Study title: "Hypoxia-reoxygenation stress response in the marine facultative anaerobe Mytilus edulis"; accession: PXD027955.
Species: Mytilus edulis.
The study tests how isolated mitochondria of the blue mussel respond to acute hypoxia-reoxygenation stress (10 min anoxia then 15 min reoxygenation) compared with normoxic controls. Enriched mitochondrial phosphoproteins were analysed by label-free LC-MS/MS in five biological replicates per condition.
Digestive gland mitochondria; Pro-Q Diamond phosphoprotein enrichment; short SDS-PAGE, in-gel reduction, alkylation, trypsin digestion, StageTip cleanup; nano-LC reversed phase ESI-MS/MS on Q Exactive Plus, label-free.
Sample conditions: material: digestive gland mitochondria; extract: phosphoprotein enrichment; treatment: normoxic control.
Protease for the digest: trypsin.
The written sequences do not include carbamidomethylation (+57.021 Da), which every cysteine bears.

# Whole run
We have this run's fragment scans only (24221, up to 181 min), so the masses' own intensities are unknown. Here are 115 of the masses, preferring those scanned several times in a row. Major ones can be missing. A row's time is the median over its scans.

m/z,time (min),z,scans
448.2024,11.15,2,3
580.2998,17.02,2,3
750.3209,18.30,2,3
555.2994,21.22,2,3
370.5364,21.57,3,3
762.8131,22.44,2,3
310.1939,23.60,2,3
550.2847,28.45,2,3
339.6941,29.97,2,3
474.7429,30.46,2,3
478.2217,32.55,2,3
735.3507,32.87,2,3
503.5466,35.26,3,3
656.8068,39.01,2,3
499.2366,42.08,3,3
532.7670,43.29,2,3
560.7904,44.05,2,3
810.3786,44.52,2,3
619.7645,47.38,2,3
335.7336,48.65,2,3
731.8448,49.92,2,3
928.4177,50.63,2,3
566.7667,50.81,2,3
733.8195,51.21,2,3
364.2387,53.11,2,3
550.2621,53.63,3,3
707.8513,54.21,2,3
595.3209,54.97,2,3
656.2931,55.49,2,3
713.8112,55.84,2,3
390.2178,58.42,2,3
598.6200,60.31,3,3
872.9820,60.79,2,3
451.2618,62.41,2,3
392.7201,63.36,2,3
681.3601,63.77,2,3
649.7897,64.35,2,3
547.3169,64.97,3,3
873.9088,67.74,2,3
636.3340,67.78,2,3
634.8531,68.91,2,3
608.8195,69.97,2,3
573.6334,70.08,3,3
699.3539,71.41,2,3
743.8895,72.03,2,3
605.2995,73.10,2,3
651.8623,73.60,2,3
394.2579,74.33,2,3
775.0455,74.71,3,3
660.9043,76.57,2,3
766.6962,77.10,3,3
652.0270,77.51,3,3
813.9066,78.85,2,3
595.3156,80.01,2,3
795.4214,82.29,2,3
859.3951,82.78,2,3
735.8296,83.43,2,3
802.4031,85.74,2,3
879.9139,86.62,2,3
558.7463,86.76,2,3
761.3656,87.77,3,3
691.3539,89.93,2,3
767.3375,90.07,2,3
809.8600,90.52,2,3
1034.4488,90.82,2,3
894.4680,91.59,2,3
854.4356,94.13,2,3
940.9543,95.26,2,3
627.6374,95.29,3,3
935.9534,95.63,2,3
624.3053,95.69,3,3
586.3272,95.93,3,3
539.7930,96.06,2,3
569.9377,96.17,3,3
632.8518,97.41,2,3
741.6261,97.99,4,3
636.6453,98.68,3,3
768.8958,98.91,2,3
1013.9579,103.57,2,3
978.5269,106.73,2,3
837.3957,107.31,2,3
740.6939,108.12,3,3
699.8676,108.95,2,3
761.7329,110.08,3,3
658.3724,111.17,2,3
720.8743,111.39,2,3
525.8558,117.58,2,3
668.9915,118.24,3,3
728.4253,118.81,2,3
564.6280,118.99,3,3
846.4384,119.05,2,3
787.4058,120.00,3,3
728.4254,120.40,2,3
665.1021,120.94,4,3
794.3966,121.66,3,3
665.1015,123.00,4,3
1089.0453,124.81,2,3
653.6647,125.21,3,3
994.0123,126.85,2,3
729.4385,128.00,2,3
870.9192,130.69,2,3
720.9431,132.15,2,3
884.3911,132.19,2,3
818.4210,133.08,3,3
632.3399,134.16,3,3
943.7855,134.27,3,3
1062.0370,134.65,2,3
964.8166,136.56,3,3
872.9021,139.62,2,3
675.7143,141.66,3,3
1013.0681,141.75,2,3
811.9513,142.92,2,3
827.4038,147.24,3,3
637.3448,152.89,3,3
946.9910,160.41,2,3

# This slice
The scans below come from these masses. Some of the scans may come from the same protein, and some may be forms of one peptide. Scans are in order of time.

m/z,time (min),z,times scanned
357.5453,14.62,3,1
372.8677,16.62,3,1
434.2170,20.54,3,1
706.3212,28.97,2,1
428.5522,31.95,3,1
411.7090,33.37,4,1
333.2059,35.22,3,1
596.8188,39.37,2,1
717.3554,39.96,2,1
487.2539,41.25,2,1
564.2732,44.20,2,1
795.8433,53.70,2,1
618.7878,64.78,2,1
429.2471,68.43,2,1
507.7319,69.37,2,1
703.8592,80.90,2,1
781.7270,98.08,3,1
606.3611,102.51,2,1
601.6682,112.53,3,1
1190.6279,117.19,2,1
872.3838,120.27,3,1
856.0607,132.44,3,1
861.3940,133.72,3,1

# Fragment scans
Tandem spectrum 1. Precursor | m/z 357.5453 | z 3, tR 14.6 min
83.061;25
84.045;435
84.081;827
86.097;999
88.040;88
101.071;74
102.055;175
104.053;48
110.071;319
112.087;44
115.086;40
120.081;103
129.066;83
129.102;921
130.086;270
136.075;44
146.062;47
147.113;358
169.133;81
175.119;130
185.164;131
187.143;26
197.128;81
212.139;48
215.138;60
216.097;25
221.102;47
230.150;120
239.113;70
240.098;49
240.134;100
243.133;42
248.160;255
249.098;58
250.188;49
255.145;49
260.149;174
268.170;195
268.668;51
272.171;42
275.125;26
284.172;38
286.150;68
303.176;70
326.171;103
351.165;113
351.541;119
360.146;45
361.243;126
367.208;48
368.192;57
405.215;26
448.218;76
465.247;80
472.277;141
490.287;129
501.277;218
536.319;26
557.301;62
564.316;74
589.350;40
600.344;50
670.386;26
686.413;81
Sequence: QQKPVELTK 0.99
Source protein: NCAM (MEDL_59766, A0A8S3V2J9)
Ion assignments: y1 147.113 | y2 248.160 | y3 361.243 | y4 490.287 | y5 589.350 | y6 686.413 | y7+++ 272.171 | y1-H2O 129.102 | y1-NH3 130.086 | y2-H2O 230.150 | y4-H2O 472.277 | b2-H2O 239.113 | b2-NH3 240.098 | b3-H2O 367.208 | b3-NH3 368.192 | b4-NH3 465.247 | b5-NH3 564.316 | a1 101.071 | precursor-H2O+++ 351.541 | int. PVE 326.171 | immonium E-H2O 84.045 | immonium K-NH3 84.081 | immonium L/I 86.097 | immonium E 102.055

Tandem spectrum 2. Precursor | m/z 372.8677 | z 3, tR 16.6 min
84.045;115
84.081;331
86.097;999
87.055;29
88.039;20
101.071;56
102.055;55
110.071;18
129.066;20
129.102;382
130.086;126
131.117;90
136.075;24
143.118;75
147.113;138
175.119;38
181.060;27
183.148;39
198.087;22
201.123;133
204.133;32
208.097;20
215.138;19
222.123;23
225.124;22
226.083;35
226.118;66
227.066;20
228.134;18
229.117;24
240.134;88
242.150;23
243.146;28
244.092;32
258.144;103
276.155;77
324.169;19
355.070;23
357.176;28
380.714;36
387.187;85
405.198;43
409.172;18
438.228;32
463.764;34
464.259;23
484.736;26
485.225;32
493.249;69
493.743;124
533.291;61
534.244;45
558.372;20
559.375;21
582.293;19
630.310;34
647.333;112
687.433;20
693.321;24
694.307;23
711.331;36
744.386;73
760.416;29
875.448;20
Sequence: LQDLNKEEK 0.99
Source protein: NCAM (MEDL_59766, A0A8S3V2J9)
Ion assignments: y1 147.113 | y2 276.155 | y3 405.198 | y4 533.291 | y5 647.333 | y5++ 324.169 | y6 760.416 | y6++ 380.714 | y7 875.448 | y7++ 438.228 | b2 242.150 | b3 357.176 | y1-H2O 129.102 | y1-NH3 130.086 | y2-H2O 258.144 | y3-H2O 387.187 | y5-NH3 630.310 | y8-H2O++ 493.249 | y8-NH3++ 493.743 | b2-NH3 225.124 | int. DL-CO 201.123 | int. LN 228.134 | int. DL 229.117 | int. NK 243.146 | int. QD 244.092 | immonium E-H2O 84.045 | immonium K-NH3 84.081 | immonium L/I 86.097 | immonium N 87.055 | immonium D 88.039 | immonium Q 101.071 | immonium E 102.055

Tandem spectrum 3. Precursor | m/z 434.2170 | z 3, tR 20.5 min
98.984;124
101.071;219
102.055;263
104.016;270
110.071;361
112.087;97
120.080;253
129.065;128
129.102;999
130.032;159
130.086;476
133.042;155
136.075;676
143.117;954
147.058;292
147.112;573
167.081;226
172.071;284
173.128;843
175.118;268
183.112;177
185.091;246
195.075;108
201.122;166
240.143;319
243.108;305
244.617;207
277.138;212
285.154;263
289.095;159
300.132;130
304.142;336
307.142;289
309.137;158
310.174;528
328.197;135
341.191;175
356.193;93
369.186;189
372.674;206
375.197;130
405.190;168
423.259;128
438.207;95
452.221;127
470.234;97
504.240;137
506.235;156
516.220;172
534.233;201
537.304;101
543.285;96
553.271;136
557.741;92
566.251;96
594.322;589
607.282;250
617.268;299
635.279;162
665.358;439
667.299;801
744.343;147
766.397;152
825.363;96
Sequence: RM[+15.9949]ETTAGNLYK at M+1 0.99
Source protein: Pyruvate dehydrogenase E1 component subunit alpha (MEDL_43508, A0A8S3THU1)
Ion assignments: y1 147.112 | y2 310.174 | y3 423.259 | y4 537.304 | y5 594.322 | y6 665.358 | b2 304.142 | b4 534.233 | b5 635.279 | y1-H2O 129.102 | y1-NH3 130.086 | y7-NH3++ 375.197 | b2-CH4SO 240.143 | b3-CH4SO 369.186 | b4-CH4SO 470.234 | b4-H2O 516.220 | b5-H2O 617.268 | b5-H2O++ 309.137 | a3 405.190 | a4 506.235 | a5 607.282 | int. AGN 243.108 | int. GNL 285.154 | int. AGNL 356.193 | immonium E 102.055 | immonium R-NH3 112.087 | immonium Y 136.075

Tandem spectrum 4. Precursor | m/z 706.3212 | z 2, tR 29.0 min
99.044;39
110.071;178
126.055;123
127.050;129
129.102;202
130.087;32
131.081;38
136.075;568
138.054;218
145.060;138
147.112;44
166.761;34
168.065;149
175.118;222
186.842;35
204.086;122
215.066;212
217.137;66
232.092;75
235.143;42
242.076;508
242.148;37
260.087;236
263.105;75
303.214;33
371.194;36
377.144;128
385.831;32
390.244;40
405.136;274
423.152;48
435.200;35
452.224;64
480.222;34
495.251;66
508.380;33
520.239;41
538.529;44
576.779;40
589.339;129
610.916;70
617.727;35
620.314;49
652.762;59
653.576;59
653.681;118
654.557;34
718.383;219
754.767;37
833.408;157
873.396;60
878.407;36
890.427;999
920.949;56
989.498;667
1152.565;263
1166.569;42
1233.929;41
Sequence: DCFVGDEAQSKR 0.90
Source protein: a variant or close relative of Actin (MEDL_45787, A0A8S3TTU5)
Ion assignments: y1 175.118 | y2 303.214 | y3 390.244 | y5 589.339 | y6 718.383 | y7 833.408 | y8 890.427 | y9 989.498 | y9++ 495.251 | y8-NH3 873.396

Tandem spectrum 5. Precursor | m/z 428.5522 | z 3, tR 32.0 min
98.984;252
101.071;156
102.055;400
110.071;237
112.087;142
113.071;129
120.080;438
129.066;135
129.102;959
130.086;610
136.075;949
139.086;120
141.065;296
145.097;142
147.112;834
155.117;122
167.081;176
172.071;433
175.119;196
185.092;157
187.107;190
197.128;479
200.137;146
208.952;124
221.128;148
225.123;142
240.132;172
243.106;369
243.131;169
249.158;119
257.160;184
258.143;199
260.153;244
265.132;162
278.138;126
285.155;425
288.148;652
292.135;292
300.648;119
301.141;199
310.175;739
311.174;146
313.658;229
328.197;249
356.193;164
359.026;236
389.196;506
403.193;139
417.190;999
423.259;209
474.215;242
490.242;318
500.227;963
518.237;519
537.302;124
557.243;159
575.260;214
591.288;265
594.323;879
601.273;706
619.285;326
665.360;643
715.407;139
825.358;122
Sequence: RMETTAGNLYK 0.99
Source protein: Pyruvate dehydrogenase E1 component subunit alpha (MEDL_43508, A0A8S3THU1)
Ion assignments: y1 147.112 | y2 310.175 | y3 423.259 | y4 537.302 | y5 594.323 | y6 665.360 | b2 288.148 | b3 417.190 | b4 518.237 | b5 619.285 | y1-H2O 129.102 | y1-NH3 130.086 | y9-NH3++ 490.242 | b4-H2O 500.227 | b5-H2O 601.273 | b5-H2O++ 301.141 | a2 260.153 | a3 389.196 | a5 591.288 | int. AG-CO 101.071 | int. AG 129.066 | int. GN 172.071 | int. AGN 243.106 | int. GNL 285.155 | int. AGNL 356.193 | immonium E 102.055 | immonium R-NH3 112.087 | immonium Y 136.075

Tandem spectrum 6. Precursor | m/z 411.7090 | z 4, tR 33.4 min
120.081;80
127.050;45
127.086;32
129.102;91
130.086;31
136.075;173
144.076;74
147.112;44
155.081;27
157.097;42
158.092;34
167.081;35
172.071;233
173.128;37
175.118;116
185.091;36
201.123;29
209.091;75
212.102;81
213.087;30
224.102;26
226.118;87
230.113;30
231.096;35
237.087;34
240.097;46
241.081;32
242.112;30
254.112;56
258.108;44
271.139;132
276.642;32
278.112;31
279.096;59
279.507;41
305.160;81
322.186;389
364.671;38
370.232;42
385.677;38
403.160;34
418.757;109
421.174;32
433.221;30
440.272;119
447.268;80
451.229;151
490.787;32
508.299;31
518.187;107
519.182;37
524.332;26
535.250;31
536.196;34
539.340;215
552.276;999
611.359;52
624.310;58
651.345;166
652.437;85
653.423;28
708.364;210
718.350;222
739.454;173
Sequence: not identified

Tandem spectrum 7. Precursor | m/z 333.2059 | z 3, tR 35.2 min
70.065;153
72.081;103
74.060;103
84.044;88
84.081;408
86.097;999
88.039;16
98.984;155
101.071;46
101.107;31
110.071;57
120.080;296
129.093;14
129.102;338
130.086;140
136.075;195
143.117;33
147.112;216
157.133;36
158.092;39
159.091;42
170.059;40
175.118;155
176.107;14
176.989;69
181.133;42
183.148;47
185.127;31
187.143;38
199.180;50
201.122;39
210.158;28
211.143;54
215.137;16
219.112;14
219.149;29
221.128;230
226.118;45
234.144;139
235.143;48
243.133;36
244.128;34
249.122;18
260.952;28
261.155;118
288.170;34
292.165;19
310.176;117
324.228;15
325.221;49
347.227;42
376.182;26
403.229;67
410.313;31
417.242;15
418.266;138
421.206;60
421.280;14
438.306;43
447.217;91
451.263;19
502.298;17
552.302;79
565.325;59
Sequence: KVPLLADNK 0.99
Source protein: NCAM (MEDL_59766, A0A8S3V2J9)
Ion assignments: y1 147.112 | y1++ 74.060 | y2 261.155 | y3 376.182 | y4 447.217 | b3 325.221 | b4 438.306 | y1-H2O 129.102 | y1-NH3 130.086 | y2-NH3 244.128 | b2-H2O 210.158 | b2-NH3 211.143 | b4-NH3 421.280 | b8-H2O++ 417.242 | a1 101.107 | a4 410.313 | int. PLL 324.228 | immonium P 70.065 | immonium V 72.081 | immonium K-NH3 84.081 | immonium L/I 86.097 | immonium D 88.039

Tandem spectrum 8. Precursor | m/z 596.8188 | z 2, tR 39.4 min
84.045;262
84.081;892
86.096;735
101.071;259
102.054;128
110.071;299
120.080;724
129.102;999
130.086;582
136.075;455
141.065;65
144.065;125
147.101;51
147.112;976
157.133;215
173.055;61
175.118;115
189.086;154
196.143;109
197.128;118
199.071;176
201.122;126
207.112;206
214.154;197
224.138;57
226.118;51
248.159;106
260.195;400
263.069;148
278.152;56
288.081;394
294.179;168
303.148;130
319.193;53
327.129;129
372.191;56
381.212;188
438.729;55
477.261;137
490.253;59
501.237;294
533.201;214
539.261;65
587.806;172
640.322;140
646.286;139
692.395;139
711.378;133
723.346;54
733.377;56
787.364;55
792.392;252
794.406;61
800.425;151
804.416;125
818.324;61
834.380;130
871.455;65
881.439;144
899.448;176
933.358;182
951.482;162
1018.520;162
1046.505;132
Sequence: QTRDPITSFK 0.99
Source protein: Pyruvate dehydrogenase E1 component subunit alpha (MEDL_43508, A0A8S3THU1)
Ion assignments: y1 147.112 | y2 294.179 | y3 381.212 | y6 692.395 | b4 501.237 | b6 711.378 | b8 899.448 | y1-H2O 129.102 | y1-NH3 130.086 | b7-H2O 794.406 | b8-H2O 881.439 | a1 101.071 | a8 871.455 | precursor-H2O++ 587.806 | immonium Q-NH3 84.045 | immonium K-NH3 84.081 | immonium L/I 86.096 | immonium F 120.080

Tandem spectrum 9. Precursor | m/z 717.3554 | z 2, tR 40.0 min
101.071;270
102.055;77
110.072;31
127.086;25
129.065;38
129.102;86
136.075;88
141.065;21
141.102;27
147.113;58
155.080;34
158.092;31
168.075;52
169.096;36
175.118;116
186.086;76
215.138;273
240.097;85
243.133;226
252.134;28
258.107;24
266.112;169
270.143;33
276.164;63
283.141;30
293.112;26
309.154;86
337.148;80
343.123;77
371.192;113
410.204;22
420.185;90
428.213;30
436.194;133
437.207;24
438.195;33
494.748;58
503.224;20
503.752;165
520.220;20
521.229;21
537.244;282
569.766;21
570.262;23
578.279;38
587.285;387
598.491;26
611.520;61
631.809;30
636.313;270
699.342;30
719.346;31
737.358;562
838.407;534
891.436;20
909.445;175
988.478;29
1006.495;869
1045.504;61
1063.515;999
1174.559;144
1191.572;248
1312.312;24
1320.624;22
Sequence: LEQGPATTVTCTR 0.99
Source protein: Pyruvate dehydrogenase E1 component subunit alpha (MEDL_43508, A0A8S3THU1)
Ion assignments: y1 175.118 | y2 276.164 | y3 436.194 | y4 537.244 | y5 636.313 | y6 737.358 | y7 838.407 | y8 909.445 | y9 1006.495 | y9++ 503.752 | y10 1063.515 | y11 1191.572 | y12 1320.624 | b2 243.133 | b3 371.192 | b4 428.213 | y1-NH3 158.092 | y4-NH3 520.220 | y6-H2O 719.346 | y8-H2O 891.436 | y9-H2O 988.478 | y9-H2O++ 494.748 | y10-H2O 1045.504 | y11-NH3 1174.559 | y11-H2O++ 587.285 | b4-H2O 410.204 | a2 215.138 | int. GP-CO 127.086 | int. PA-CO 141.102 | int. GP 155.080 | int. PA 169.096 | int. QG 186.086 | int. EQ-H2O 240.097 | int. PAT-H2O 252.134 | int. EQ 258.107 | int. PAT 270.143 | int. QGP 283.141 | immonium Q 101.071 | immonium E 102.055

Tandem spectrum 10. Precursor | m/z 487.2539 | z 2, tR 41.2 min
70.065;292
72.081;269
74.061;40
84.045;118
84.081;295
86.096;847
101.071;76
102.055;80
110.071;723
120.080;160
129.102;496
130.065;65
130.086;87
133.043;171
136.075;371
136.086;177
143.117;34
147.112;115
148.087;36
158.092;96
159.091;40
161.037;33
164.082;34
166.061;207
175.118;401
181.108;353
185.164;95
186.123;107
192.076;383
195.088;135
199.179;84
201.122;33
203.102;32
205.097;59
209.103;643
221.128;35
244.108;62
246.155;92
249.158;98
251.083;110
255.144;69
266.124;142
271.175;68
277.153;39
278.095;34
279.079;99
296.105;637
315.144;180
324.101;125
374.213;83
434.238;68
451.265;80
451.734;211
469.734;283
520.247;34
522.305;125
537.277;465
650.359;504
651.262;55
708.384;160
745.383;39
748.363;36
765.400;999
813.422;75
Sequence: AHGWAYIR 0.99
Source protein: Pyruvate dehydrogenase E1 component subunit alpha (MEDL_43508, A0A8S3THU1)
Ion assignments: y1 175.118 | y3 451.265 | y4 522.305 | y5 708.384 | y6 765.400 | y7++ 451.734 | b2 209.103 | b3 266.124 | y1-NH3 158.092 | y2-NH3 271.175 | y3-NH3 434.238 | a2 181.108 | int. HG 195.088 | int. GW 244.108 | int. YI-CO 249.158 | int. YI 277.153 | int. GWA 315.144 | immonium L/I 86.096 | immonium H 110.071 | immonium Y 136.075 | immonium W 159.091

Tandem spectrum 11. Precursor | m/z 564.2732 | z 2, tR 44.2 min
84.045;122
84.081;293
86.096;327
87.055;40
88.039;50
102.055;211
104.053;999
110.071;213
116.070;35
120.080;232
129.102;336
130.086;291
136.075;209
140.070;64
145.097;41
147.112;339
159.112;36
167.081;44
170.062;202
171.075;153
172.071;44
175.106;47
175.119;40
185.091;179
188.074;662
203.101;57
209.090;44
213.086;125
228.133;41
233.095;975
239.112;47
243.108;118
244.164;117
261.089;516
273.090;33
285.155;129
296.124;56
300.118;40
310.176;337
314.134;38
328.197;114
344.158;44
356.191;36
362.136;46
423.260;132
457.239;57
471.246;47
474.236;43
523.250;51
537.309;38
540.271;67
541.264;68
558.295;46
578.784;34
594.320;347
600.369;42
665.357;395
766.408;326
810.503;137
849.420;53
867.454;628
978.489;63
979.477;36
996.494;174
Against scan 5, the neutral mass is about 156.10 Da lighter. The peaks in common include that scan's y1, y2, y3, y4, y5 and y6. Shifted by that mass: scan 5's b3 to 261.089 (b2 here), b4 to 362.136 (b3 here).
Sequence: METTAGNLYK 0.99
Source protein: Pyruvate dehydrogenase E1 component subunit alpha (MEDL_43508, A0A8S3THU1)
Ion assignments: y1 147.112 | y2 310.176 | y3 423.260 | y4 537.309 | y5 594.320 | y6 665.357 | y7 766.408 | y8 867.454 | y9 996.494 | b2 261.089 | b3 362.136 | y1-H2O 129.102 | y1-NH3 130.086 | y9-H2O 978.489 | y9-NH3 979.477 | a2 233.095 | int. GN 172.071 | int. TT-CO 175.106 | int. TT-H2O 185.091 | int. TT 203.101 | int. NL 228.133 | int. AGN 243.108 | int. GNL 285.155 | int. TAGN 344.158 | int. AGNL 356.191 | immonium E-H2O 84.045 | immonium K-NH3 84.081 | immonium L/I 86.096 | immonium N 87.055 | immonium E 102.055 | immonium M 104.053 | immonium Y 136.075

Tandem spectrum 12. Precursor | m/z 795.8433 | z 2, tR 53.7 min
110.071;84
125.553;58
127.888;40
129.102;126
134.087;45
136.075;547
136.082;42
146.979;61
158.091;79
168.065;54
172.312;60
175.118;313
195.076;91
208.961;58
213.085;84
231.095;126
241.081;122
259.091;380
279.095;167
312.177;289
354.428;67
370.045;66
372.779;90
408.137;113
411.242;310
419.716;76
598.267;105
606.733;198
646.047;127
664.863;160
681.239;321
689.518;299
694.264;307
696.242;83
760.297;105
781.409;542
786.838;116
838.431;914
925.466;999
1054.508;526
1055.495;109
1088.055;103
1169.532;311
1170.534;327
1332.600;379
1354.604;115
Sequence: EEYDESGPCIVHR 0.99
Source protein: a variant or close relative of Actin (MEDL_45787, A0A8S3TTU5)
Ion assignments: y1 175.118 | y2 312.177 | y3 411.242 | y6 781.409 | y7 838.431 | y7++ 419.716 | y8 925.466 | y9 1054.508 | y10 1169.532 | y11 1332.600 | b2 259.091 | y1-NH3 158.091 | b2-H2O 241.081 | a2 231.095 | precursor-H2O++ 786.838 | int. YD 279.095 | int. EYD 408.137 | immonium H 110.071 | immonium Y 136.075 | y10 isotope 1170.534

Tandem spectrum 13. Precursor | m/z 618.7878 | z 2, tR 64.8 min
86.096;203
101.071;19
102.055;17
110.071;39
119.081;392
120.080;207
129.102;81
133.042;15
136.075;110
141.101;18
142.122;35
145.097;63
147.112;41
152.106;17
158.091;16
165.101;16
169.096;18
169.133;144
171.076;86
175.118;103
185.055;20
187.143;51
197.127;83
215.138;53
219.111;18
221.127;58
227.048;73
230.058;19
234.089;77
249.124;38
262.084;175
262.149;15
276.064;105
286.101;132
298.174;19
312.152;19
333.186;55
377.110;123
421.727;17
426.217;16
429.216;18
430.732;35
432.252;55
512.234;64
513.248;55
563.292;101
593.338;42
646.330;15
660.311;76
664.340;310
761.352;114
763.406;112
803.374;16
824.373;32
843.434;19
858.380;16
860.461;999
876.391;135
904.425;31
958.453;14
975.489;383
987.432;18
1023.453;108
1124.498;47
Sequence: TCDPVTMVASR 0.99
Source protein: Pyruvate dehydrogenase E1 component subunit alpha (MEDL_43508, A0A8S3THU1)
Ion assignments: y1 175.118 | y2 262.149 | y3 333.186 | y4 432.252 | y5 563.292 | y6 664.340 | y7 763.406 | y8 860.461 | y8++ 430.732 | y9 975.489 | b2 262.084 | b3 377.110 | y1-NH3 158.091 | y6-H2O 646.330 | y8-NH3 843.434 | y8-H2O++ 421.727 | y9-NH3 958.453 | a2 234.089 | int. PV-CO 169.133 | int. PV 197.127 | int. CD 276.064 | int. PVT 298.174 | int. DPV 312.152 | int. PVTM 429.216 | immonium C(cam) 133.042
Probably co-isolated: LTFDTFSHNR [z=2] - b2 215.138 | y3 426.217 | y4 513.248 | y7 876.391 | y8 1023.453 | y9 1124.498

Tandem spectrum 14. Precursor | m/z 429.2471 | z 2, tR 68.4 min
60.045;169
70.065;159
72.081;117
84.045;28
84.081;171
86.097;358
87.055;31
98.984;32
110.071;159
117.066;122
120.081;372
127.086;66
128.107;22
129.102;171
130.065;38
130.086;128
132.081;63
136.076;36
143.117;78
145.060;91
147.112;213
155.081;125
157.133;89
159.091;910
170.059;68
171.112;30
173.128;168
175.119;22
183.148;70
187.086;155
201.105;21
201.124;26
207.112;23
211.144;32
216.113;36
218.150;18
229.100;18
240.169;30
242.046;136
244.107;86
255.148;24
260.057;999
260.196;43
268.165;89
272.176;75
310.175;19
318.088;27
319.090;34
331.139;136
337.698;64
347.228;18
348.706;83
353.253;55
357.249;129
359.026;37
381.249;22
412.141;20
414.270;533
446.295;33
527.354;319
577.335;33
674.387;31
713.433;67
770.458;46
Sequence: SGWIGPIK 0.99
Source protein: NCAM (MEDL_59766, A0A8S3V2J9)
Ion assignments: y1 147.112 | y2 260.196 | y3 357.249 | y4 414.270 | y5 527.354 | y6 713.433 | y7 770.458 | b2 145.060 | b3 331.139 | y1-H2O 129.102 | y1-NH3 130.086 | y6-NH3++ 348.706 | a1 60.045 | a2 117.066 | int. GP-CO 127.086 | int. IG-CO 143.117 | int. GP 155.081 | int. IG 171.112 | int. PI-CO 183.148 | int. PI 211.144 | int. GW-CO 216.113 | int. GW 244.107 | int. IGP 268.165 | int. IGPI 381.249 | immonium P 70.065 | immonium K-NH3 84.081 | immonium L/I 86.097 | immonium W 159.091

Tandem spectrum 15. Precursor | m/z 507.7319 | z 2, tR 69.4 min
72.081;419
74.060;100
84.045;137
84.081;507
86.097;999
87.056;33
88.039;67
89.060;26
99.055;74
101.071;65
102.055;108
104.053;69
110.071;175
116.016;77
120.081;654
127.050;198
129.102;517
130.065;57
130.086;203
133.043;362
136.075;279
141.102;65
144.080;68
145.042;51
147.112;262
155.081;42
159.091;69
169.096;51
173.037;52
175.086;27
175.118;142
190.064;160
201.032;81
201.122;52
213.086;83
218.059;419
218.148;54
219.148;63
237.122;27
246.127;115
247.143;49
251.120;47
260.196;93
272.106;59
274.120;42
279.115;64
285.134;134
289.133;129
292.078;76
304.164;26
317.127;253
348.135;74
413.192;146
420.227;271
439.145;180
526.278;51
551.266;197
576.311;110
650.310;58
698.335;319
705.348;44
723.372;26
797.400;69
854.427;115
Sequence: CGVFMCIK 0.99
Source protein: NCAM (MEDL_59766, A0A8S3V2J9)
Ion assignments: y1 147.112 | y2 260.196 | y3 420.227 | y4 551.266 | y5 698.335 | y6 797.400 | y7 854.427 | b2 218.059 | b3 317.127 | y1-H2O 129.102 | y1-NH3 130.086 | a1 133.043 | a2 190.064 | a3 289.133 | int. VF-CO 219.148 | int. CI-CO 246.127 | int. VF 247.143 | int. FM-CO 251.120 | int. CI 274.120 | int. FM 279.115 | int. MC 292.078 | int. GVF 304.164 | int. FMC 439.145 | immonium V 72.081 | immonium K-NH3 84.081 | immonium L/I 86.097 | immonium M 104.053 | immonium F 120.081

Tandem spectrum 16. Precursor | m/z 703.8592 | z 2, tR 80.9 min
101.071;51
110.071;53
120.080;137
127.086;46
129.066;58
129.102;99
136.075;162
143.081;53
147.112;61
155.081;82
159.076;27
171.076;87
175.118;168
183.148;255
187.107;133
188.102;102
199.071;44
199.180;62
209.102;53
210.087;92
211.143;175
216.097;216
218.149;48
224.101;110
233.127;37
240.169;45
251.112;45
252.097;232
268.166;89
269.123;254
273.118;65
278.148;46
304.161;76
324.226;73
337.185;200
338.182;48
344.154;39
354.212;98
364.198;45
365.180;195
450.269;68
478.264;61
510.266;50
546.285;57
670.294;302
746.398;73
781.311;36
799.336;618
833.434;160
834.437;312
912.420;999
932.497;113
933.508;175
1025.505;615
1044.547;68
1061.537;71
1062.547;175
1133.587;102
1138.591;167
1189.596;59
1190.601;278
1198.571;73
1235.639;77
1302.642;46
Sequence: NGPLLIECATYR 0.99
Source protein: Pyruvate dehydrogenase E1 component subunit alpha (MEDL_43508, A0A8S3THU1)
Ion assignments: y1 175.118 | y2 338.182 | y4 510.266 | y5 670.294 | y6 799.336 | y7 912.420 | y8 1025.505 | y9 1138.591 | y10 1235.639 | b3 269.123 | b3-H2O 251.112 | b3-NH3 252.097 | b4-H2O 364.198 | b4-NH3 365.180 | b5-NH3 478.264 | int. GP-CO 127.086 | int. GP 155.081 | int. PL-CO 183.148 | int. PL 211.143 | int. GPL 268.166 | int. PLL 324.226 | immonium Y 136.075

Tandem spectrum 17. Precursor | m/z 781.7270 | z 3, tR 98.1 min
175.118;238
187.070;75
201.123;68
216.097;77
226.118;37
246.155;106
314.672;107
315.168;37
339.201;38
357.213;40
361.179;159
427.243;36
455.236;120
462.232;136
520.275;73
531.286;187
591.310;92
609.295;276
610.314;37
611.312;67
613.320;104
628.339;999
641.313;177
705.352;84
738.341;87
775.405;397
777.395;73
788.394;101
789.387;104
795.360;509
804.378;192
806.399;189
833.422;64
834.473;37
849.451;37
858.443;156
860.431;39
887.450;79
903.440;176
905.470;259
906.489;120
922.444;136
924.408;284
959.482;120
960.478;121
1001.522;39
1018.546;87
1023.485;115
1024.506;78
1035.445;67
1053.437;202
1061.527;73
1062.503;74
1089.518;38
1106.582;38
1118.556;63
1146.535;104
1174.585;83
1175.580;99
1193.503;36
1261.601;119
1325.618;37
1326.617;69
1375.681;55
Sequence: none found

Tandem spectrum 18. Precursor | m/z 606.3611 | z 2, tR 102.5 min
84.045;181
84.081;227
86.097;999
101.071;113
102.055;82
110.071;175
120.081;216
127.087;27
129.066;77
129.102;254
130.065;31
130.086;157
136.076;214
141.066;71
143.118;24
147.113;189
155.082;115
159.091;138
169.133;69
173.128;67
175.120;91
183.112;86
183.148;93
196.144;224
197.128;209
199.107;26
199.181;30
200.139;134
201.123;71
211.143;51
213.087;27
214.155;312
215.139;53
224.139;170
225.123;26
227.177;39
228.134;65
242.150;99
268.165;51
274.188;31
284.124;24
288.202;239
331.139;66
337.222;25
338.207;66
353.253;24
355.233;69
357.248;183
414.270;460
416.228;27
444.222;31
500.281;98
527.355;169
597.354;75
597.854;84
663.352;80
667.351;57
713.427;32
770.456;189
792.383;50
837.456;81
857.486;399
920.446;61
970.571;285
Relative to scan 14, this peptide measures about 354.23 Da heavier. Shared peaks include scan 14's y1, y3, y4, y5, y6 and y7.
Sequence: QLLSGWIGPIK 0.99
Source protein: NCAM (MEDL_59766, A0A8S3V2J9)
Ion assignments: y1 147.113 | y3 357.248 | y4 414.270 | y5 527.355 | y6 713.427 | y7 770.456 | y8 857.486 | y9 970.571 | b2 242.150 | b3 355.233 | y1-H2O 129.102 | y1-NH3 130.086 | b2-H2O 224.139 | b2-NH3 225.123 | b3-H2O 337.222 | b3-NH3 338.207 | b6-H2O 667.351 | b8-H2O 837.456 | a1 101.071 | a2 214.155 | precursor-H2O++ 597.354 | int. GP-CO 127.087 | int. GP 155.082 | int. LS-CO 173.128 | int. LS-H2O 183.112 | int. PI-CO 183.148 | int. LL-CO 199.181 | int. LS 201.123 | int. PI 211.143 | int. LL 227.177 | int. IGP 268.165 | int. SGW 331.139 | int. LSGW 444.222 | immonium Q-NH3 84.045 | immonium K-NH3 84.081 | immonium L/I 86.097 | immonium W 159.091 | precursor-H2O++ isotope 597.854

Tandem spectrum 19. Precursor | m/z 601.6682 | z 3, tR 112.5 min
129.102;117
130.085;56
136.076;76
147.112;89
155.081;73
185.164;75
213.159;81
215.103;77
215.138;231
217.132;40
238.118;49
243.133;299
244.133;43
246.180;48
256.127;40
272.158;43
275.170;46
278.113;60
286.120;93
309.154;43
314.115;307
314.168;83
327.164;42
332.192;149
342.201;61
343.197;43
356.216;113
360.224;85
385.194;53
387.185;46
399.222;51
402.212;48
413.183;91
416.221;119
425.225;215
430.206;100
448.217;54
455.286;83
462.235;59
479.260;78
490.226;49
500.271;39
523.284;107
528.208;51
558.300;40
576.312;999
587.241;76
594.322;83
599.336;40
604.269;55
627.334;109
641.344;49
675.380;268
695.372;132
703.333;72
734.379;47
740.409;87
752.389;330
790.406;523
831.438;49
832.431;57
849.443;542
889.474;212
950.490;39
Sequence: IEIVLDGLTPGTAYNVK 0.99
Source protein: NCAM (MEDL_59766, A0A8S3V2J9)
Ion assignments: y1 147.112 | y2 246.180 | y3 360.224 | y4 523.284 | y5 594.322 | y6 695.372 | y7 752.389 | y8 849.443 | y8++ 425.225 | y9 950.490 | b2 243.133 | b3 356.216 | b4 455.286 | b7 740.409 | y1-H2O 129.102 | y1-NH3 130.085 | y3-NH3 343.197 | y7-H2O 734.379 | y8-H2O 831.438 | y8-H2O++ 416.221 | a2 215.138 | int. TPG-H2O 238.118 | int. TPG 256.127 | int. GLT 272.158 | int. PGTA 327.164 | int. EIV 342.201 | int. DGLT 387.185 | int. LDGL 399.222 | int. AYNV 448.217 | int. PGTAY 490.226 | int. PGTAYN 604.269 | immonium Y 136.076

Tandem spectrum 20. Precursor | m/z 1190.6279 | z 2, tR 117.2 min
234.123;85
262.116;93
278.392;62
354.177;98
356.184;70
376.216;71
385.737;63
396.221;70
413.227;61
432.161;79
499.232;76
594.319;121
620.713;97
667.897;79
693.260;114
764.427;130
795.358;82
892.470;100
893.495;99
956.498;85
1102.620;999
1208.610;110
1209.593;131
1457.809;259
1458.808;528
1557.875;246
Sequence: NFYGGNGIVGAQVPLGAGIAFTQK at M+1 0.85 / anything else 0.15
Source protein: Pyruvate dehydrogenase E1 component subunit alpha (MEDL_43508, A0A8S3THU1)
Ion assignments: y3 376.216 | y5 594.319 | y7 764.427 | y9 892.470 | y11 1102.620 | y15 1457.809 | b2 262.116 | b7-NH3 693.260 | a2 234.123 | int. AQVP 396.221 | y15 isotope 1458.808

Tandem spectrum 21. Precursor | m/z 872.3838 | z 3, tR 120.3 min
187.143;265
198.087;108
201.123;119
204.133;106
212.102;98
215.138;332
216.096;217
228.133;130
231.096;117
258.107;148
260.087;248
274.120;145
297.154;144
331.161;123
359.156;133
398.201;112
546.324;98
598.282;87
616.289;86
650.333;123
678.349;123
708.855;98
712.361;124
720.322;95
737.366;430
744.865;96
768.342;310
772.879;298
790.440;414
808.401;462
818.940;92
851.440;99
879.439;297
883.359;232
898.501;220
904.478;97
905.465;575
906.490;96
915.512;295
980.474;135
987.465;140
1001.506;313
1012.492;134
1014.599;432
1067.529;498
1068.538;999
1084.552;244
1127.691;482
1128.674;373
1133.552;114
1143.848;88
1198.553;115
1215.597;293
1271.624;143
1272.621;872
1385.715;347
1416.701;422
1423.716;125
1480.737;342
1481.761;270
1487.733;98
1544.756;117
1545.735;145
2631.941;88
Sequence: LCYM[+15.9949]ALDFEQEMSTAASSSSLEK at M+1 0.90
Source protein: a variant or close relative of Actin (MEDL_45787, A0A8S3TTU5)
Ion assignments: y6 650.333 | y7 737.366 | y8 808.401 | y9 879.439 | y10 980.474 | y11 1067.529 | y12 1198.553 | b2 274.120 | b6 768.342 | b7 883.359 | y11 isotope 1068.538

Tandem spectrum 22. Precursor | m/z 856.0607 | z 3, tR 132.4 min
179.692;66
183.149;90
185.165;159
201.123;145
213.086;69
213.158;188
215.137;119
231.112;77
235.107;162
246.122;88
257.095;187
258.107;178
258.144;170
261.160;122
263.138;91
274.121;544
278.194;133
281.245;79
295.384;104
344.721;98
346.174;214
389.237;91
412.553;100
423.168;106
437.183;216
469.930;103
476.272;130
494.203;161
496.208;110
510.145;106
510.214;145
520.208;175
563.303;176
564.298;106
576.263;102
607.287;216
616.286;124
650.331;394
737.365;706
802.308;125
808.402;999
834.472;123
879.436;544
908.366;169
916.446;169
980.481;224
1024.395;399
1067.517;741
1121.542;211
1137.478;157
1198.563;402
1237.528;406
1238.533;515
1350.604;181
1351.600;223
Sequence: LCYVALDFEQEMSTAASSSSLEK 0.99
Source protein: Actin (MEDL_45787, A0A8S3TTU5)
Ion assignments: y3 389.237 | y4 476.272 | y5 563.303 | y6 650.331 | y7 737.365 | y8 808.402 | y9 879.436 | y10 980.481 | y11 1067.517 | y12 1198.563 | b2 274.121 | b3 437.183 | b5 607.287 | y2-H2O 258.144 | b11-H2O 1350.604 | int. SL 201.123 | int. EQ 258.107 | int. YV 263.138 | int. CYV 423.168 | int. CYVA 494.203 | b11-H2O isotope 1351.600

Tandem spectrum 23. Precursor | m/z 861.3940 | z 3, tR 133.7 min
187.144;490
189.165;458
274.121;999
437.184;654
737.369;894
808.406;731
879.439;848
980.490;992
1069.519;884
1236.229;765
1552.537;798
Against scan 22, this peptide measures about 16.00 Da heavier. Shared peaks include scan 22's b2, b3, y7, y8, y9 and y10.
Sequence: LCYVALDFEQEM[+15.9949]STAASSSSLEK 0.90
Source protein: Actin (MEDL_45787, A0A8S3TTU5)
Ion assignments: y7 737.369 | y8 808.406 | y9 879.439 | y10 980.490 | b2 274.121 | b3 437.184

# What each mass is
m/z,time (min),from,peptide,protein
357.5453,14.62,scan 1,QQKPVELTK,NCAM (A0A8S3V2J9)
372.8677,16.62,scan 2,LQDLNKEEK,NCAM (A0A8S3V2J9)
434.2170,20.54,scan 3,RM[+15.9949]ETTAGNLYK at M+1,Pyruvate dehydrogenase E1 component subunit alpha (A0A8S3THU1)
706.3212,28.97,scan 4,DCFVGDEAQSKR,a variant or close relative of Actin (A0A8S3TTU5)
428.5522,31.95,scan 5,RMETTAGNLYK,Pyruvate dehydrogenase E1 component subunit alpha (A0A8S3THU1)
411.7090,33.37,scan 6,unassigned,-
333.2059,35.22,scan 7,KVPLLADNK,NCAM (A0A8S3V2J9)
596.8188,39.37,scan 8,QTRDPITSFK,Pyruvate dehydrogenase E1 component subunit alpha (A0A8S3THU1)
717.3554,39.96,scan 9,LEQGPATTVTCTR,Pyruvate dehydrogenase E1 component subunit alpha (A0A8S3THU1)
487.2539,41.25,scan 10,AHGWAYIR,Pyruvate dehydrogenase E1 component subunit alpha (A0A8S3THU1)
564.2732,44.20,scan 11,METTAGNLYK,Pyruvate dehydrogenase E1 component subunit alpha (A0A8S3THU1)
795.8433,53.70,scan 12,EEYDESGPCIVHR,a variant or close relative of Actin (A0A8S3TTU5)
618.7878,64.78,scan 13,TCDPVTMVASR,Pyruvate dehydrogenase E1 component subunit alpha (A0A8S3THU1)
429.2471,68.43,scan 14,SGWIGPIK,NCAM (A0A8S3V2J9)
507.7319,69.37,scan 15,CGVFMCIK,NCAM (A0A8S3V2J9)
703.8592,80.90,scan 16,NGPLLIECATYR,Pyruvate dehydrogenase E1 component subunit alpha (A0A8S3THU1)
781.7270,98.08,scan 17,unassigned,-
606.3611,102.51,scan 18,QLLSGWIGPIK,NCAM (A0A8S3V2J9)
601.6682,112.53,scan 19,IEIVLDGLTPGTAYNVK,NCAM (A0A8S3V2J9)
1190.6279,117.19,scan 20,NFYGGNGIVGAQVPLGAGIAFTQK at M+1,Pyruvate dehydrogenase E1 component subunit alpha (A0A8S3THU1)
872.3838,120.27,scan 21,LCYM[+15.9949]ALDFEQEMSTAASSSSLEK at M+1,a variant or close relative of Actin (A0A8S3TTU5)
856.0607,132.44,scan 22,LCYVALDFEQEMSTAASSSSLEK,Actin (A0A8S3TTU5)
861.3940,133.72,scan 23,LCYVALDFEQEM[+15.9949]STAASSSSLEK,Actin (A0A8S3TTU5)

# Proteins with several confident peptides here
- Scans 1, 2, 7, 14, 15, 18 and 19: 7 peptides of NCAM (MEDL_59766, A0A8S3V2J9). These scans cover residues 103-119, 201-211, 322-329, 369-377, 514-522 and 607-615 of its 681 residues.
- Scans 3, 5, 8, 9, 10, 11, 13, 16 and 20: 8 peptides of Pyruvate dehydrogenase E1 component subunit alpha (MEDL_43508, A0A8S3THU1). These scans cover residues 41-53, 68-78, 115-122, 154-177, 271-282, 306-315 and 374-384 of its 384 residues.
- Scans 4, 12, 21, 22 and 23: 4 peptides of Actin (MEDL_45787, A0A8S3TTU5) or of its close relatives.